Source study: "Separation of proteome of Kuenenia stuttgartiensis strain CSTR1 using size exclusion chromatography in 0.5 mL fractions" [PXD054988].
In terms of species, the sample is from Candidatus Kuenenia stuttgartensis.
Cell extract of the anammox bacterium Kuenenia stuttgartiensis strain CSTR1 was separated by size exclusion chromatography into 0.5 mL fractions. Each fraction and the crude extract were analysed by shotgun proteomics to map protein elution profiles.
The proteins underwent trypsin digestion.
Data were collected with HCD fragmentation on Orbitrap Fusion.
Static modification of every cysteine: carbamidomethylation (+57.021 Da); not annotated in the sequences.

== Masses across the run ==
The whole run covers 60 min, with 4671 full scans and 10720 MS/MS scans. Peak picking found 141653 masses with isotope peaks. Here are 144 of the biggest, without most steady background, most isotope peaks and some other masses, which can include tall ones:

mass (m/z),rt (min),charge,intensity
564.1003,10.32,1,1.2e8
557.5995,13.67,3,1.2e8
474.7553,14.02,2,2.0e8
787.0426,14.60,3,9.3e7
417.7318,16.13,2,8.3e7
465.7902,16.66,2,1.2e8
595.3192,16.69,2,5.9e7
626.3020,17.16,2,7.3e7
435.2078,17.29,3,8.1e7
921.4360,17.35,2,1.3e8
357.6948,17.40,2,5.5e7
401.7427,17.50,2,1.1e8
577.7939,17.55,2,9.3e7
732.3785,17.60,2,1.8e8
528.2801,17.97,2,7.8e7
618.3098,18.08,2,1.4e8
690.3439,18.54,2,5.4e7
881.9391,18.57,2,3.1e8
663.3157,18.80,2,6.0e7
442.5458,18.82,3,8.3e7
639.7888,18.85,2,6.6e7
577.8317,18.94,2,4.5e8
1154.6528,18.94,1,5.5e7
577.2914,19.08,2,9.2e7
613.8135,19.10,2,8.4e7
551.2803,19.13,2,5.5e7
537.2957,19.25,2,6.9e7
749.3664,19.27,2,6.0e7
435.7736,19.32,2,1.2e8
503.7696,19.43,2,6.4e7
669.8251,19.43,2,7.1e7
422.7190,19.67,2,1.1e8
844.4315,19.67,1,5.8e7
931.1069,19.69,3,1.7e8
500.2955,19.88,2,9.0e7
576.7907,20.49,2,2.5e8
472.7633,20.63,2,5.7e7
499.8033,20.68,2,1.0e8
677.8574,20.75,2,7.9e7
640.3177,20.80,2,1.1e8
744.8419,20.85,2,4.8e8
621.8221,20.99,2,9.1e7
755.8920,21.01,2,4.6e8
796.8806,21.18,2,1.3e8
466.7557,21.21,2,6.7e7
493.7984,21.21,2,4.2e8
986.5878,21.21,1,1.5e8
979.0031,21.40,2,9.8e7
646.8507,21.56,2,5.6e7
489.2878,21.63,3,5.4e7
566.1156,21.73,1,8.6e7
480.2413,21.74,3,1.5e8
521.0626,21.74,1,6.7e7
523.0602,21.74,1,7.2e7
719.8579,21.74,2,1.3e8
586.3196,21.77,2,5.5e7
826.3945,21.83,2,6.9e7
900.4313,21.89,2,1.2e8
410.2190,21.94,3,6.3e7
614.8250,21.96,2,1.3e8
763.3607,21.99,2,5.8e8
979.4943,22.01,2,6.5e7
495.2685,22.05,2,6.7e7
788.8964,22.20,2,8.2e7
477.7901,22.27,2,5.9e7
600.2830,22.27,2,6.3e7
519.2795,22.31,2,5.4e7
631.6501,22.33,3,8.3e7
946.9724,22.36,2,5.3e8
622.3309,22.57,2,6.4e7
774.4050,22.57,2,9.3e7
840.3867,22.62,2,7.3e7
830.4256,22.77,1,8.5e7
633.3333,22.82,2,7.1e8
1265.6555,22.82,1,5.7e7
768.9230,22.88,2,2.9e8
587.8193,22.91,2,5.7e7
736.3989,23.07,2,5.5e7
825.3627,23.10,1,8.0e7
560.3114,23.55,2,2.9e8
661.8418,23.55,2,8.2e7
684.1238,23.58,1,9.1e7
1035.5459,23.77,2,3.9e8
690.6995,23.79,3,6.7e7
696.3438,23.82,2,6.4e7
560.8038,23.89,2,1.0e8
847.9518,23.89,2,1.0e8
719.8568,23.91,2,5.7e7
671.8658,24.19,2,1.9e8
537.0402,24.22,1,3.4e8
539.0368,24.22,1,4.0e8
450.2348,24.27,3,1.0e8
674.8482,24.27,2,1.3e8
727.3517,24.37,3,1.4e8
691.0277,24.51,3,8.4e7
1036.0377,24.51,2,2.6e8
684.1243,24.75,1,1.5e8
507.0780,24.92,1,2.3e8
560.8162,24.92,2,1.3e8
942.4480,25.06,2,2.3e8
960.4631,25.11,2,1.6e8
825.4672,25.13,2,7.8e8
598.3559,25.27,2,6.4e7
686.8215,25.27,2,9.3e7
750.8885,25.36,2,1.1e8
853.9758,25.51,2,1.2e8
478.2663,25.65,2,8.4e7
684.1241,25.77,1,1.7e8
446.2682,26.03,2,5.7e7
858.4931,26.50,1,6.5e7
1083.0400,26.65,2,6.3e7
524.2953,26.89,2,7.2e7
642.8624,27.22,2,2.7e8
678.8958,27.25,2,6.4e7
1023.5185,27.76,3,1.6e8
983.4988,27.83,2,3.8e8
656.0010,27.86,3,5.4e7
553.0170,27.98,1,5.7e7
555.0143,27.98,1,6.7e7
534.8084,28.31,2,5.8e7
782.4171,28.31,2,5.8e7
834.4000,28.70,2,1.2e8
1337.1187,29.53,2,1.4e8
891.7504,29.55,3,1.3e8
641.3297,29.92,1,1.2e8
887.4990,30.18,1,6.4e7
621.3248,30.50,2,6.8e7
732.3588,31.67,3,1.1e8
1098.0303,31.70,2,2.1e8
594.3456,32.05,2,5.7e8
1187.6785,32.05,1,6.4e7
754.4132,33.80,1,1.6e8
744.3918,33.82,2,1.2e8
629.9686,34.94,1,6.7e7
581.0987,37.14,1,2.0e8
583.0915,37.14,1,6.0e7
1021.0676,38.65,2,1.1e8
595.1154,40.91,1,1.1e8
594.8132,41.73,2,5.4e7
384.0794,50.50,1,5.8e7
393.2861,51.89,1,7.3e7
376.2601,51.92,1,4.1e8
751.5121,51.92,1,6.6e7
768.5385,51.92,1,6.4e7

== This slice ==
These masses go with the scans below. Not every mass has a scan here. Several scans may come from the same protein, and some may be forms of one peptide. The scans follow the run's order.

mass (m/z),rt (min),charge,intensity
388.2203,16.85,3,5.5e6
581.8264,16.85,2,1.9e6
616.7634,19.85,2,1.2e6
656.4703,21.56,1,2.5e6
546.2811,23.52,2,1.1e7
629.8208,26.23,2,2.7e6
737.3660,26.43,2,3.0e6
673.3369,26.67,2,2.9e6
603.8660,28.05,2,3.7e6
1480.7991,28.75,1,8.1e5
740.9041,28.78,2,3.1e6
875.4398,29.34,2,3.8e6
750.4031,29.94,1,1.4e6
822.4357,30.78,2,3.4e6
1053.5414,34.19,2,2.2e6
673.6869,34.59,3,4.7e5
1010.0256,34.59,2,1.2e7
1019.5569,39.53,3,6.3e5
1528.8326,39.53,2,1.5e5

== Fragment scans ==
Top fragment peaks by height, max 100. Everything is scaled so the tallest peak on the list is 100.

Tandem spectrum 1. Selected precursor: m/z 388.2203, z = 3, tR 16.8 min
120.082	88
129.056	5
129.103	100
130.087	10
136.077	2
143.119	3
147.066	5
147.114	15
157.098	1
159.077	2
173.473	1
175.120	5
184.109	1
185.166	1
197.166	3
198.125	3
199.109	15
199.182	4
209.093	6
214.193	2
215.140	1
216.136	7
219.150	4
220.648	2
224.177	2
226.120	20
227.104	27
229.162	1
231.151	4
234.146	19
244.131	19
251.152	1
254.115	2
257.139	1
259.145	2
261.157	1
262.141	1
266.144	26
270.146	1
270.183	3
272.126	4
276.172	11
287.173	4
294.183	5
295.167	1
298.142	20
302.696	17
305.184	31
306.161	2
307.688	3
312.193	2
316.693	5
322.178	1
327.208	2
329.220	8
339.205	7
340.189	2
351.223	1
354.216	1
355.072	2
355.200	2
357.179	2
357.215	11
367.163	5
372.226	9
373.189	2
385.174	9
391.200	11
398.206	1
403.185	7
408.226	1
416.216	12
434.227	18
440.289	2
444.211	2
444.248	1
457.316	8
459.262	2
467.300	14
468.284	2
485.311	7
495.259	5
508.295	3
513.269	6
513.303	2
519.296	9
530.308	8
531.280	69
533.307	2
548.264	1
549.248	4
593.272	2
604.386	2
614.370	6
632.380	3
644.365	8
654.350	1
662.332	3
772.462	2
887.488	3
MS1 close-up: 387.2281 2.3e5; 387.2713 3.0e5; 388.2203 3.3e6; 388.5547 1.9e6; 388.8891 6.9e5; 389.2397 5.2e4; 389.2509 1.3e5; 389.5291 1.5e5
What it could be:
- FKDKIPEASK (near certain, 99%)
Peak identities: {"y1": 147.114, "y2": 234.146, "y3": 305.184, "y4": 434.227, "y5": 531.280, "y5²⁺": 266.144, "y6": 644.365, "y7": 772.462, "y8": 887.488, "y8²⁺": 444.248, "y9²⁺": 508.295, "b2": 276.172, "b3": 391.200, "b4": 519.296, "b5": 632.380, "b5²⁺": 316.693, "y1-H2O": 129.103, "y1-NH3": 130.087, "y2-H2O": 216.136, "y3-H2O": 287.173, "y4-H2O": 416.216, "y5-H2O": 513.269, "y5-H2O²⁺": 257.139, "b2-NH3": 259.145, "b3-H2O": 373.189, "b5-H2O": 614.370, "b5-H2O²⁺": 307.688, "a5": 604.386, "AS internal": 159.077, "PE-CO internal": 199.109, "PE-H2O internal": 209.093, "PE internal": 227.104, "KD internal": 244.131, "PEA internal": 298.142, "IPE-H2O internal": 322.178, "IPE internal": 340.189, "DKI internal": 357.215, "KDK internal": 372.226, "PEAS internal": 385.174, "KIPE internal": 468.284, "KDKI internal": 485.311, "F immonium": 120.082}

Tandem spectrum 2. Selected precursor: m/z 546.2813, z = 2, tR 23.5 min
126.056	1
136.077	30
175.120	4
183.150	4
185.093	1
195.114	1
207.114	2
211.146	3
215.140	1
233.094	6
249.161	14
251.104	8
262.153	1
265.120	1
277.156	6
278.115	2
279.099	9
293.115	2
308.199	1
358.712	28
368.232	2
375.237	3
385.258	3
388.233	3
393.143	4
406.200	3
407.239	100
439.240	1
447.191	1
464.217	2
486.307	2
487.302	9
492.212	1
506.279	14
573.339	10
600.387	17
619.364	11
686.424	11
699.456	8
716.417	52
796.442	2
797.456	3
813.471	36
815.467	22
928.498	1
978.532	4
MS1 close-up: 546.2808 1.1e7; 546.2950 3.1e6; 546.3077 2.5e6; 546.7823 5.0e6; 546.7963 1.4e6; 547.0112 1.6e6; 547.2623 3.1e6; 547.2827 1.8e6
What it could be:
- YDPPIMLSR (near certain, 99%)
Peak identities: {"y1": 175.120, "y2": 262.153, "y3": 375.237, "y4": 506.279, "y5": 619.364, "y6": 716.417, "y6²⁺": 358.712, "y7": 813.471, "y7²⁺": 407.239, "y8": 928.498, "b2": 279.099, "y7-NH3": 796.442, "a2": 251.104, "PI-CO internal": 183.150, "PP internal": 195.114, "PI internal": 211.146, "PPI internal": 308.199, "PPIM internal": 439.240, "Y immonium": 136.077}

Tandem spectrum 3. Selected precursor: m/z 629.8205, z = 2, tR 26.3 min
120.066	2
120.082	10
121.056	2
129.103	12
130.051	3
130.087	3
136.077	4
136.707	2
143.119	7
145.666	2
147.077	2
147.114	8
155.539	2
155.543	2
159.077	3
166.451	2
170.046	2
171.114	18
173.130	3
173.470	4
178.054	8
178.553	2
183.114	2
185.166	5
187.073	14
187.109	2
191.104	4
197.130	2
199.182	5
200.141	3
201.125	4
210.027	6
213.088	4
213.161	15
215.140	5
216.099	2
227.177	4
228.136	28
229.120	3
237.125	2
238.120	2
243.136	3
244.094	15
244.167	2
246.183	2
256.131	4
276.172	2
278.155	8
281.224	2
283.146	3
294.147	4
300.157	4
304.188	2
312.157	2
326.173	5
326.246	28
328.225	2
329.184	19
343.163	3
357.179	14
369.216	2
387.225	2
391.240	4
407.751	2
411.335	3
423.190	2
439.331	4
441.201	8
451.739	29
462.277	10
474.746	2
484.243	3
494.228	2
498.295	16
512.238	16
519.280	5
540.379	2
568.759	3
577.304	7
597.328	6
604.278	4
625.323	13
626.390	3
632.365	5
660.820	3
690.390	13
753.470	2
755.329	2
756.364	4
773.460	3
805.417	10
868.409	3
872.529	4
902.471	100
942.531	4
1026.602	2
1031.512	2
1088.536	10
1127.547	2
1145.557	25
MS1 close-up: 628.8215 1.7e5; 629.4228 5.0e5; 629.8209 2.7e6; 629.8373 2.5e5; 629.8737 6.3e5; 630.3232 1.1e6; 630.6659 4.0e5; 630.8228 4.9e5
What it could be:
- LGGEPDLDAIMK (near certain, 99%)
Peak identities: {"y1": 147.114, "y2": 278.155, "y3": 391.240, "y4": 462.277, "y5": 577.304, "y6": 690.390, "y7": 805.417, "y8": 902.471, "y8²⁺": 451.739, "y9": 1031.512, "y10": 1088.536, "y11": 1145.557, "b2": 171.114, "b3": 228.136, "b4": 357.179, "b9": 868.409, "y1-H2O": 129.103, "y1-NH3": 130.087, "y11-H2O": 1127.547, "a2": 143.119, "a3": 200.141, "a4": 329.184, "GE-CO internal": 159.077, "GE internal": 187.073, "DL-CO internal": 201.125, "PD internal": 213.088, "DL internal": 229.120, "GGE internal": 244.094, "LDA internal": 300.157, "PDL internal": 326.173, "PDLD internal": 441.201, "PDLDA internal": 512.238, "PDLDAI internal": 625.323}

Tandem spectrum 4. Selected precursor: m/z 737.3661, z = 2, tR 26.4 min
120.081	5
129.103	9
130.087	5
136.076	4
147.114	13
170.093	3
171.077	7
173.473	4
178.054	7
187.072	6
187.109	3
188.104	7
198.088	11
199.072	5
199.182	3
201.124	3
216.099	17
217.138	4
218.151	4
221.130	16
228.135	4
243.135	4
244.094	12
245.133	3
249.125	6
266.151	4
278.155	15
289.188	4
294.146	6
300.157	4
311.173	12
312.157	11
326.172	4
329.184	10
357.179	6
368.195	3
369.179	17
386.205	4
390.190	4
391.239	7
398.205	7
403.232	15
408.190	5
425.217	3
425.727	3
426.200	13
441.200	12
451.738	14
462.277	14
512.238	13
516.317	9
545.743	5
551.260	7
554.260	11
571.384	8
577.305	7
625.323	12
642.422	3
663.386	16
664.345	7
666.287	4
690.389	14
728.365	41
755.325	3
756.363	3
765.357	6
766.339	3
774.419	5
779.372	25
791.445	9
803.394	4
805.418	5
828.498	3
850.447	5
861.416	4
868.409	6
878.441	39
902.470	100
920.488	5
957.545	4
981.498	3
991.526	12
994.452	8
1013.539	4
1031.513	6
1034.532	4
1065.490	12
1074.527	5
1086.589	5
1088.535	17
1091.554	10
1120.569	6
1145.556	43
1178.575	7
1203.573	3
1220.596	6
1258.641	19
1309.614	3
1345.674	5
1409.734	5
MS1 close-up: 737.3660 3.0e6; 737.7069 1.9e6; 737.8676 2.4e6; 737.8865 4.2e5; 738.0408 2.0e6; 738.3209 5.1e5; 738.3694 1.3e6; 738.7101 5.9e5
Compared with scan 3, this peptide measures about 215.09 Da heavier. Shared peaks include scan 3's y5, y6, y7, y8, y8²⁺, y9, y10 and y11. Shifted by that mass: that scan's b2 to 386.205 (b4 here).
What it could be:
- QSLGGEPDLDAIMK (near certain, 99%)
Peak identities: {"y1": 147.114, "y2": 278.155, "y3": 391.239, "y4": 462.277, "y5": 577.305, "y6": 690.389, "y7": 805.418, "y8": 902.470, "y8²⁺": 451.738, "y9": 1031.513, "y10": 1088.535, "y11": 1145.556, "y12": 1258.641, "y13": 1345.674, "b2": 216.099, "b3": 329.184, "b4": 386.205, "y1-H2O": 129.103, "y1-NH3": 130.087, "b2-H2O": 198.088, "b2-NH3": 199.072, "b3-H2O": 311.173, "b3-NH3": 312.157, "b4-H2O": 368.195, "b4-NH3": 369.179, "b5-H2O": 425.217, "b5-NH3": 426.200, "b6-H2O": 554.260, "b8-H2O": 766.339, "b10-H2O": 994.452, "b11-H2O": 1065.490, "b12-H2O": 1178.575, "b13-H2O": 1309.614, "a2": 188.104, "p-H2O²⁺": 728.365, "GE internal": 187.072, "SL internal": 201.124, "IM-CO internal": 217.138, "LGG internal": 228.135, "GGE internal": 244.094, "IM internal": 245.133, "LDA internal": 300.157, "PDL internal": 326.172, "LGGE internal": 357.179, "PDLD internal": 441.200, "PDLDA internal": 512.238, "PDLDAI internal": 625.323}

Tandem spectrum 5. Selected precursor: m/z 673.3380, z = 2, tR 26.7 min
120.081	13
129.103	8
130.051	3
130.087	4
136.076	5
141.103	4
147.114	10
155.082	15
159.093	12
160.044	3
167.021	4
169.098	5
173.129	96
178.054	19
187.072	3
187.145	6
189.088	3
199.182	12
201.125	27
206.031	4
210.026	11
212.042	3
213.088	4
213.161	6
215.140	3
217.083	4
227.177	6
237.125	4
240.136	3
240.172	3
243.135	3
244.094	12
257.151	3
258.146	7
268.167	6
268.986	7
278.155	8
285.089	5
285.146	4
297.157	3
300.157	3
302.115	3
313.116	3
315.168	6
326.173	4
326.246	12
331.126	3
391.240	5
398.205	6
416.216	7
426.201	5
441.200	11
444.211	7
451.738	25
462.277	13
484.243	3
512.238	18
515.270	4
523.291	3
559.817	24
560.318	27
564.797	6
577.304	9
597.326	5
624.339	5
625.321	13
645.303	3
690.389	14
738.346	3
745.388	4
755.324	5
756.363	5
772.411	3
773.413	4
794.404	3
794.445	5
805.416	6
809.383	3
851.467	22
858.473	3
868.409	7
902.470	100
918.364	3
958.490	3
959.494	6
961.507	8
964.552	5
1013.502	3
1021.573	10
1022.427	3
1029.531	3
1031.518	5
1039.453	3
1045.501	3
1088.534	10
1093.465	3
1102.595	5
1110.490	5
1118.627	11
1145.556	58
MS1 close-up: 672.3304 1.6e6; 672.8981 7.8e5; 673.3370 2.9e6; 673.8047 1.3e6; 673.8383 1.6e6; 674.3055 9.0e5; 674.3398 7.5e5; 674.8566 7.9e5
Compared with scan 3, the neutral mass is about 87.03 Da heavier. The peaks in common include that scan's y5, y6, y7, y8, y8²⁺, y9, y10 and y11. Moved by the same mass: that scan's b2 to 258.146 (b3 here), b3 to 315.168 (b4 here), b4 to 444.211 (b5 here).
What it could be:
- SLGGEPDLDAIMK (near certain, 99%)
Peak identities: {"y1": 147.114, "y2": 278.155, "y3": 391.240, "y4": 462.277, "y5": 577.304, "y6": 690.389, "y7": 805.416, "y8": 902.470, "y8²⁺": 451.738, "y9": 1031.518, "y10": 1088.534, "y11": 1145.556, "b2": 201.125, "b3": 258.146, "b4": 315.168, "b5": 444.211, "y1-H2O": 129.103, "y1-NH3": 130.087, "y9-H2O": 1013.502, "b3-H2O": 240.136, "b4-H2O": 297.157, "b5-H2O": 426.201, "a2": 173.129, "a5": 416.216, "GE internal": 187.072, "PD internal": 213.088, "GGE internal": 244.094, "LDA internal": 300.157, "PDL internal": 326.173, "PDLD internal": 441.200, "PDLDA internal": 512.238, "PDLDAI internal": 625.321}

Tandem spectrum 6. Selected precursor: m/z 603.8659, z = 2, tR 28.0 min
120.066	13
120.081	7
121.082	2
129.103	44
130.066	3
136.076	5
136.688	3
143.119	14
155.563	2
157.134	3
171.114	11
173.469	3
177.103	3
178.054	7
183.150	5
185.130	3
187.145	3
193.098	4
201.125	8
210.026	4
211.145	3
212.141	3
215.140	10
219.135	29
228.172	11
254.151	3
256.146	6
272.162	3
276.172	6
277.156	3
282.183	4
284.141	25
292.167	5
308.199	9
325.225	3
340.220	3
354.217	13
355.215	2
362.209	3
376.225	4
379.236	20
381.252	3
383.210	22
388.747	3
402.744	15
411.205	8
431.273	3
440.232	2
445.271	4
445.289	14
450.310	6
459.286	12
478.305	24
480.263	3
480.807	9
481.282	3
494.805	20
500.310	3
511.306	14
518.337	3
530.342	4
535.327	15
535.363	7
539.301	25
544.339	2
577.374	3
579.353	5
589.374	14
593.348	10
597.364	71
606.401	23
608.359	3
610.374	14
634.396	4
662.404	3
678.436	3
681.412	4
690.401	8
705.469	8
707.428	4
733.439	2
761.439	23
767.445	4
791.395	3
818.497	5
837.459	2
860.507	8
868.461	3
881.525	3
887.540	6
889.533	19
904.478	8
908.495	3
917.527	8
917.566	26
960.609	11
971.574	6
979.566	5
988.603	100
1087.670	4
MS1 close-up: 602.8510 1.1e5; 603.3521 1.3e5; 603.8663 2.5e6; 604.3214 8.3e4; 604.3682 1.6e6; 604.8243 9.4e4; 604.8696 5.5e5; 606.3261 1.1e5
What it could be:
- VKPWVPPLAVT (near certain, 98%)
Peak identities: {"y1": 120.066, "y2": 219.135, "y5": 500.310, "y6": 597.364, "y9": 979.566, "b2": 228.172, "b3": 325.225, "b4": 511.306, "b5": 610.374, "b6": 707.428, "b6²⁺": 354.217, "b7²⁺": 402.744, "b8": 917.566, "b8²⁺": 459.286, "b9": 988.603, "b9²⁺": 494.805, "b10": 1087.670, "b10²⁺": 544.339, "y2-H2O": 201.125, "y3-H2O": 272.162, "y6-H2O": 579.353, "b2-NH3": 211.145, "b3-NH3": 308.199, "b5-NH3": 593.348, "b6-NH3": 690.401, "b9-NH3": 971.574, "a9": 960.609, "AV-CO internal": 143.119, "LA-CO internal": 157.134, "AV internal": 171.114, "LA internal": 185.130, "PW-CO internal": 256.146, "PLA internal": 282.183, "PW internal": 284.141, "PPLA internal": 379.236, "PLAV internal": 381.252, "PWV internal": 383.210, "PPLAV internal": 478.305, "PWVP internal": 480.263}

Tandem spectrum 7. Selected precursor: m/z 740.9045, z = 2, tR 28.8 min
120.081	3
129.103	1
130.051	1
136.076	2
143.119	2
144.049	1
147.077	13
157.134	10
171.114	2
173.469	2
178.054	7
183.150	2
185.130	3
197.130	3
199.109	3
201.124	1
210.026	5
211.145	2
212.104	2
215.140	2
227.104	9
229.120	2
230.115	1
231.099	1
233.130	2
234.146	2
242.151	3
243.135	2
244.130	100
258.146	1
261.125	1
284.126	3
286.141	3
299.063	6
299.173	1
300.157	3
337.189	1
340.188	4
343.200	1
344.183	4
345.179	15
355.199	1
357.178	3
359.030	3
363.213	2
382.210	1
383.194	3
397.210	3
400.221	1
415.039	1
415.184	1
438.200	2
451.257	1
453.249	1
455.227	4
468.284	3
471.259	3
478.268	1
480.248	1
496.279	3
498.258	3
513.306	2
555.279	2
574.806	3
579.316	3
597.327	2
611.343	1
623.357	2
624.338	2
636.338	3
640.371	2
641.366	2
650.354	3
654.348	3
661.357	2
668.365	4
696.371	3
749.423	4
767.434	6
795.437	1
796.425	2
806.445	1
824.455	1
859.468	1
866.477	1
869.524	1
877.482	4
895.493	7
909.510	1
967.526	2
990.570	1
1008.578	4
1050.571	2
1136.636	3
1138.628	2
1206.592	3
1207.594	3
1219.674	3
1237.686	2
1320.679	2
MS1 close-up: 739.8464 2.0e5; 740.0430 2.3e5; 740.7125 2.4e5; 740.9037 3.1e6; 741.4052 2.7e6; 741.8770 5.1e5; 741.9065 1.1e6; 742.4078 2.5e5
What it could be:
- VGPELTGIGAIQTPQ (near certain, 99%)
Peak identities: {"y1": 147.077, "y2": 244.130, "y3": 345.179, "b4": 383.194, "b5": 496.279, "b6": 597.327, "b7": 654.348, "b8": 767.434, "b9": 824.455, "b10": 895.493, "b11": 1008.578, "b12": 1136.636, "b13": 1237.686, "y1-NH3": 130.051, "y2-NH3": 227.104, "y4-H2O": 455.227, "y7-H2O": 696.371, "y9-H2O": 866.477, "y10-H2O": 967.526, "b5-H2O": 478.268, "b6-H2O": 579.316, "b7-H2O": 636.338, "b8-H2O": 749.423, "b9-H2O": 806.445, "b10-H2O": 877.482, "b11-H2O": 990.570, "b13-H2O": 1219.674, "a2": 129.103, "a4": 355.199, "a5": 468.284, "GI-CO internal": 143.119, "AI-CO internal": 157.134, "GI internal": 171.114, "AI internal": 185.130, "LT-H2O internal": 197.130, "TP internal": 199.109, "QT-H2O internal": 212.104, "LT internal": 215.140, "QT internal": 230.115, "IQ internal": 242.151, "EL internal": 243.135, "GPE internal": 284.126, "GIGA internal": 299.173, "PEL internal": 340.188, "IQT internal": 343.200, "ELT internal": 344.183, "GPEL internal": 397.210, "PELTG internal": 498.258, "PELTGI internal": 611.343}

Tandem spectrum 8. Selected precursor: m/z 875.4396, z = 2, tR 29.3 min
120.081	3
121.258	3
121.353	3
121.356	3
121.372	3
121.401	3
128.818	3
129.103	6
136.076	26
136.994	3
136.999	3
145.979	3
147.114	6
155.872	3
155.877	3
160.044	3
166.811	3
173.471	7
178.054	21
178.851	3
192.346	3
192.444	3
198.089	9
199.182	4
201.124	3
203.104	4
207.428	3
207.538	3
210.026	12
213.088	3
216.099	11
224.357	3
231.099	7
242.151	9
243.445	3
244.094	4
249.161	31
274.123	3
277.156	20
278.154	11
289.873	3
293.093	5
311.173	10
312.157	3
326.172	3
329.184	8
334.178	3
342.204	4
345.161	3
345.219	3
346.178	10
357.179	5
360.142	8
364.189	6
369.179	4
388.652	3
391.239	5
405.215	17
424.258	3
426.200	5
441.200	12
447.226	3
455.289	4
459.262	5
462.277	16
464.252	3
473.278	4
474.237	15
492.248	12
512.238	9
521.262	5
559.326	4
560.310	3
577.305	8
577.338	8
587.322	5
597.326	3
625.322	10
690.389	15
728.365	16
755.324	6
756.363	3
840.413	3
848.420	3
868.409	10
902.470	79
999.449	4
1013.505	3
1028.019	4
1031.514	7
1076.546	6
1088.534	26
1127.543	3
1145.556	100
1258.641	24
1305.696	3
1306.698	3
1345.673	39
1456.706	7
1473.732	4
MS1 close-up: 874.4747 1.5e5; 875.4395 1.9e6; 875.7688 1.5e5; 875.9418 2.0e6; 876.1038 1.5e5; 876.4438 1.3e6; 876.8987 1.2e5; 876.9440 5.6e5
Compared with scan 4, the neutral mass is about 276.15 Da heavier. The peaks in common include that scan's y5, y6, y8, y9, y10, y11, y12 and y13. Moved by the same mass: that scan's b2 to 492.248 (b4 here).
What it could be:
- YLQSLGGEPDLDAIMK (near certain, 99%)
Peak identities: {"y1": 147.114, "y2": 278.154, "y3": 391.239, "y4": 462.277, "y5": 577.305, "y6": 690.389, "y8": 902.470, "y9": 1031.514, "y10": 1088.534, "y11": 1145.556, "y12": 1258.641, "y13": 1345.673, "y14": 1473.732, "b2": 277.156, "b3": 405.215, "b4": 492.248, "b8": 848.420, "y1-H2O": 129.103, "y9-H2O": 1013.505, "y11-H2O": 1127.543, "y14-NH3": 1456.706, "y14-H2O²⁺": 728.365, "b4-H2O": 474.237, "b5-H2O": 587.322, "a2": 249.161, "a4": 464.252, "QS-H2O internal": 198.089, "SL internal": 201.124, "PD internal": 213.088, "QS internal": 216.099, "LQ internal": 242.151, "GGE internal": 244.094, "LQS-H2O internal": 311.173, "PDL internal": 326.172, "LQS internal": 329.184, "LGGE internal": 357.179, "PDLD internal": 441.200, "PDLDA internal": 512.238, "PDLDAI internal": 625.322, "Y immonium": 136.076}

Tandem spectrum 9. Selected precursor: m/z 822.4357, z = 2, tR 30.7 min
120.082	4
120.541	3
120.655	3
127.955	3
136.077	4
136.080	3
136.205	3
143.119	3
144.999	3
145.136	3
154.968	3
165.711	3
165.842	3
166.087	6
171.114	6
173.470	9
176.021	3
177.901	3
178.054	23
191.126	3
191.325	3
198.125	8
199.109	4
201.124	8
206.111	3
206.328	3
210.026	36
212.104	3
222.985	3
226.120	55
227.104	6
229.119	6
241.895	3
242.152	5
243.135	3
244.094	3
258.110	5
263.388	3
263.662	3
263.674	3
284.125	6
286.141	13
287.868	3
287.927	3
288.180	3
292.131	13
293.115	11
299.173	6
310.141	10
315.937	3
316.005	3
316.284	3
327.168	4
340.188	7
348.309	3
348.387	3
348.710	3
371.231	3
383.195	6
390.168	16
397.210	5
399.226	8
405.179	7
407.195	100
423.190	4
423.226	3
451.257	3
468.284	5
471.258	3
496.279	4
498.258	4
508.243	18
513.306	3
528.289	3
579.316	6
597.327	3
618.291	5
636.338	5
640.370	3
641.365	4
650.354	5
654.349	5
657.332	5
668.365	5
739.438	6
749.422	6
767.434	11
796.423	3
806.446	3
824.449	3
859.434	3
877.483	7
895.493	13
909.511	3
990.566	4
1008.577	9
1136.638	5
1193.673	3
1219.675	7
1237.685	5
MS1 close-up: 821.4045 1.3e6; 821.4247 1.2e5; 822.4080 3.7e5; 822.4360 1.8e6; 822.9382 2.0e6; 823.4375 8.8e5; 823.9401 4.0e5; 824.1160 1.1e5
Relative to scan 7, the neutral mass is about 163.06 Da heavier. The peaks in common include scan 7's b6, b7, b8, b9, b10, b11, b12 and b13. Shifted by that mass: that scan's y1 to 310.141 (y2 here), y2 to 407.195 (y3 here), y3 to 508.243 (y4 here).
What it could be:
- VGPELTGIGAIQTPQY (near certain, 99%)
Peak identities: {"y2": 310.141, "y3": 407.195, "y4": 508.243, "b4": 383.195, "b5": 496.279, "b6": 597.327, "b7": 654.349, "b8": 767.434, "b9": 824.449, "b10": 895.493, "b11": 1008.577, "b12": 1136.638, "b13": 1237.685, "y2-H2O": 292.131, "y2-NH3": 293.115, "y3-NH3": 390.168, "y5-H2O": 618.291, "y8-H2O": 859.434, "b6-H2O": 579.316, "b7-H2O": 636.338, "b8-H2O": 749.422, "b9-H2O": 806.446, "b10-H2O": 877.483, "b11-H2O": 990.566, "b13-H2O": 1219.675, "a5": 468.284, "a8": 739.438, "IGA internal": 242.152, "GPE internal": 284.125, "GIGA internal": 299.173, "QTP internal": 327.168, "PEL internal": 340.188, "GPEL internal": 397.210, "PELTG internal": 498.258, "Y immonium": 136.077}

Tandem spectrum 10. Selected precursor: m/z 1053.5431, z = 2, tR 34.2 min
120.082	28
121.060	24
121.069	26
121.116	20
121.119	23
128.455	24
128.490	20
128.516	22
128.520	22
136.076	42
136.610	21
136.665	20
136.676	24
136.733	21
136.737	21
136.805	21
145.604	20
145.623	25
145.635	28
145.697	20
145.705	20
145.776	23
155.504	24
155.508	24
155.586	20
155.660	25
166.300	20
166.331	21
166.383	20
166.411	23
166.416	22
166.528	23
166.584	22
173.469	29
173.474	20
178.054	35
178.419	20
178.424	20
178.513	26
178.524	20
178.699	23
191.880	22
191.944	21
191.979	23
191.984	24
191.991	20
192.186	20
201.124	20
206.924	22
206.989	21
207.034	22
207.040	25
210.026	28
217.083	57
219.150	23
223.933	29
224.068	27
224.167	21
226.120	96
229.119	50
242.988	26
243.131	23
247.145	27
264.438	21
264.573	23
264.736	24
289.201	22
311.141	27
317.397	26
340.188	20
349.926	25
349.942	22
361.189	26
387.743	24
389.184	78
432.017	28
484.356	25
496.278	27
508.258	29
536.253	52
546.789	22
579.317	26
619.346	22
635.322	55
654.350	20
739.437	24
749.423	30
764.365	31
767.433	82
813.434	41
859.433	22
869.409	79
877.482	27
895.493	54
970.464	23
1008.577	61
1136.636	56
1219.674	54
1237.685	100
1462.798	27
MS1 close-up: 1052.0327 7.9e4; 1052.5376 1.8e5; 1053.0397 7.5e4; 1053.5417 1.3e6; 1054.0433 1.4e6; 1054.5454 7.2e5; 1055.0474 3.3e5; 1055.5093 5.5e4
Compared with scan 9, the neutral mass is about 462.21 Da heavier. The peaks in common include that scan's b5, b7, b8, b10, b11, b12 and b13. Moved by the same mass: that scan's y3 to 869.409 (y7 here), y4 to 970.464 (y8 here).
What it could be:
- VGPELTGIGAIQTPQYFVES (very likely, 90%)
Peak identities: {"y7": 869.409, "y8": 970.464, "b5": 496.278, "b7": 654.350, "b8": 767.433, "b10": 895.493, "b11": 1008.577, "b12": 1136.636, "b13": 1237.685, "b15": 1462.798, "y2-H2O": 217.083, "b6-H2O": 579.317, "b8-H2O": 749.423, "b10-H2O": 877.482, "b13-H2O": 1219.674, "a8": 739.437, "PEL internal": 340.188, "PQY internal": 389.184, "PQYF internal": 536.253, "PQYFV internal": 635.322, "PQYFVE internal": 764.365, "F immonium": 120.082, "Y immonium": 136.076}

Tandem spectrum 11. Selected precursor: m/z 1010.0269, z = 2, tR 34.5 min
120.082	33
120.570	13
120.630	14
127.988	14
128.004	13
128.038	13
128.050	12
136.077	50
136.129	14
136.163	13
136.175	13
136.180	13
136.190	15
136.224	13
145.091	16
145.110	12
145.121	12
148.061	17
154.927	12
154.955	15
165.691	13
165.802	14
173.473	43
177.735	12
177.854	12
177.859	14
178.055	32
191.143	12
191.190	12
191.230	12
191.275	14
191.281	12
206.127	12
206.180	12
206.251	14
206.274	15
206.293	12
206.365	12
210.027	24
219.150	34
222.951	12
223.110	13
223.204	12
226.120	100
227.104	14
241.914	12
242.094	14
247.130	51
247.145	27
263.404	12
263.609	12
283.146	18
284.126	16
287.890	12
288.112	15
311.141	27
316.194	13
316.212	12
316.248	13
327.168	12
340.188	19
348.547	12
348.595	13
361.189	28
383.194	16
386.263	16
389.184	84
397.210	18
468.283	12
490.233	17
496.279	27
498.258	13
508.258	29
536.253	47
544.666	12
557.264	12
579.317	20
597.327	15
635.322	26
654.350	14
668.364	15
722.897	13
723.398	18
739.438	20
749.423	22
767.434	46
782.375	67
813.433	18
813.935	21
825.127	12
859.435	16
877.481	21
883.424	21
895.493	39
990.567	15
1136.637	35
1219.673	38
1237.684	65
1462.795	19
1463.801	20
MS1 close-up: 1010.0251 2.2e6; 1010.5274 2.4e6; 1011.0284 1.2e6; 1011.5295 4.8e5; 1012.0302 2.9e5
Compared with scan 10, the neutral mass is about 87.03 Da lighter. Recurring here: that scan's b5, b7, b8, b10, b12, b13 and b15. Moved by the same mass: scan 10's y7 to 782.375 (y6 here), y8 to 883.424 (y7 here).
What it could be:
- VGPELTGIGAIQTPQYFVE (near certain, 99%)
Peak identities: {"y1": 148.061, "y2": 247.130, "y4": 557.264, "y6": 782.375, "y7": 883.424, "b4": 383.194, "b5": 496.279, "b6": 597.327, "b7": 654.350, "b8": 767.434, "b10": 895.493, "b12": 1136.637, "b13": 1237.684, "b15": 1462.795, "b6-H2O": 579.317, "b8-H2O": 749.423, "b10-H2O": 877.481, "b11-H2O": 990.567, "b13-H2O": 1219.673, "a5": 468.283, "a8": 739.438, "GPE internal": 284.126, "QTP internal": 327.168, "PEL internal": 340.188, "PQY internal": 389.184, "GPEL internal": 397.210, "TPQY internal": 490.233, "PELTG internal": 498.258, "PQYF internal": 536.253, "PQYFV internal": 635.322, "F immonium": 120.082, "Y immonium": 136.077, "b15 isotope": 1463.801}

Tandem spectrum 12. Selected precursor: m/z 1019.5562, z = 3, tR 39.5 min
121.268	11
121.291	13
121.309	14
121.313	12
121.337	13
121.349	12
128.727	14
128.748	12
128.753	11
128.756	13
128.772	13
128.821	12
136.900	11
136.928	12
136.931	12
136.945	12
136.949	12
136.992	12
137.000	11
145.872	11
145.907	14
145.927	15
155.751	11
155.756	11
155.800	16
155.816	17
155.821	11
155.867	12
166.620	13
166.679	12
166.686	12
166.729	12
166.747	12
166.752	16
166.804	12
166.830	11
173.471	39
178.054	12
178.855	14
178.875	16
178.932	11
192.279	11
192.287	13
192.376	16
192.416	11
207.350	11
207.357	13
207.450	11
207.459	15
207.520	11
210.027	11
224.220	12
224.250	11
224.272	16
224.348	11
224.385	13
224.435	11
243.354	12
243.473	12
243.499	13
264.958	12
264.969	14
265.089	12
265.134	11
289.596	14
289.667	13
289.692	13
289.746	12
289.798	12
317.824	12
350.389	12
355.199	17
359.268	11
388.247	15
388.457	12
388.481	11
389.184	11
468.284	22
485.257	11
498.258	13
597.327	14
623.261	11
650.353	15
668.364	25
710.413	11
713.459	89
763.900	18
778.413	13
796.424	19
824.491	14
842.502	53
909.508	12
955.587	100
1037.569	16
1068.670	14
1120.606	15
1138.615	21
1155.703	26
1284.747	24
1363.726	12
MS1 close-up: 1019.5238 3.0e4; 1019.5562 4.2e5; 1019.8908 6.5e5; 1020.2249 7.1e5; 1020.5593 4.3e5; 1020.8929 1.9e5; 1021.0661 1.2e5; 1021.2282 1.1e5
What it could be:
- GPELTGIGAIQTPQYFVESILEPSAVIVK (near certain, 99%)
Peak identities: {"y3": 359.268, "y7": 713.459, "y8": 842.502, "y9": 955.587, "y10": 1068.670, "y11": 1155.703, "y12": 1284.747, "b5": 498.258, "b7": 668.364, "b9": 796.424, "b10": 909.508, "b11": 1037.569, "b12": 1138.615, "b14": 1363.726, "y8-H2O": 824.491, "b7-H2O": 650.353, "b9-H2O": 778.413, "b12-H2O": 1120.606, "PSAV internal": 355.199, "PQY internal": 389.184, "PSAVI internal": 468.284}

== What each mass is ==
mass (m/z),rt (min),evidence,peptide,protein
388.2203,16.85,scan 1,FKDKIPEASK,Hypothetical (Diheme) protein (Q1PZE6)
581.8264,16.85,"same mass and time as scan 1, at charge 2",FKDKIPEASK,Hypothetical (Diheme) protein (Q1PZE6)
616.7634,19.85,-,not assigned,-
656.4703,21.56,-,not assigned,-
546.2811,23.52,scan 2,YDPPIMLSR,Hypothetical (Diheme) protein (Q1PZE6)
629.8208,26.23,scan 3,LGGEPDLDAIMK,Hypothetical (Diheme) protein (Q1PZE6)
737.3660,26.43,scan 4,QSLGGEPDLDAIMK,Hypothetical (Diheme) protein (Q1PZE6)
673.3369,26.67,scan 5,SLGGEPDLDAIMK,Hypothetical (Diheme) protein (Q1PZE6)
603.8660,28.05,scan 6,VKPWVPPLAVT,Hypothetical (Diheme) protein (Q1PZE6)
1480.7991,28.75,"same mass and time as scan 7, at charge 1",VGPELTGIGAIQTPQ,Hypothetical (Diheme) protein (Q1PZE6)
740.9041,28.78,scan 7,VGPELTGIGAIQTPQ,Hypothetical (Diheme) protein (Q1PZE6)
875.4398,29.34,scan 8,YLQSLGGEPDLDAIMK,Hypothetical (Diheme) protein (Q1PZE6)
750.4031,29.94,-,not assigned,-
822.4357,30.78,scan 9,VGPELTGIGAIQTPQY,Hypothetical (Diheme) protein (Q1PZE6)
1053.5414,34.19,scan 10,VGPELTGIGAIQTPQYFVES,Hypothetical (Diheme) protein (Q1PZE6)
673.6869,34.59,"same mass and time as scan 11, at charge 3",VGPELTGIGAIQTPQYFVE,Hypothetical (Diheme) protein (Q1PZE6)
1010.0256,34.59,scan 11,VGPELTGIGAIQTPQYFVE,Hypothetical (Diheme) protein (Q1PZE6)
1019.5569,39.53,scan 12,GPELTGIGAIQTPQYFVESILEPSAVIVK,Hypothetical (Diheme) protein (Q1PZE6)
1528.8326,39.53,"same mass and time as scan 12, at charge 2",GPELTGIGAIQTPQYFVESILEPSAVIVK,Hypothetical (Diheme) protein (Q1PZE6)

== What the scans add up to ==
- Scans 1, 2, 3, 4, 5, 6, 7, 8, 9, 10, 11 and 12: 12 peptides of Hypothetical (Diheme) protein (KsCSTR_07890, Q1PZE6, Kuenenia stuttgartiensis). These scans cover residues 120-128, 137-162, 165-175 and 205-234 of its 316 residues.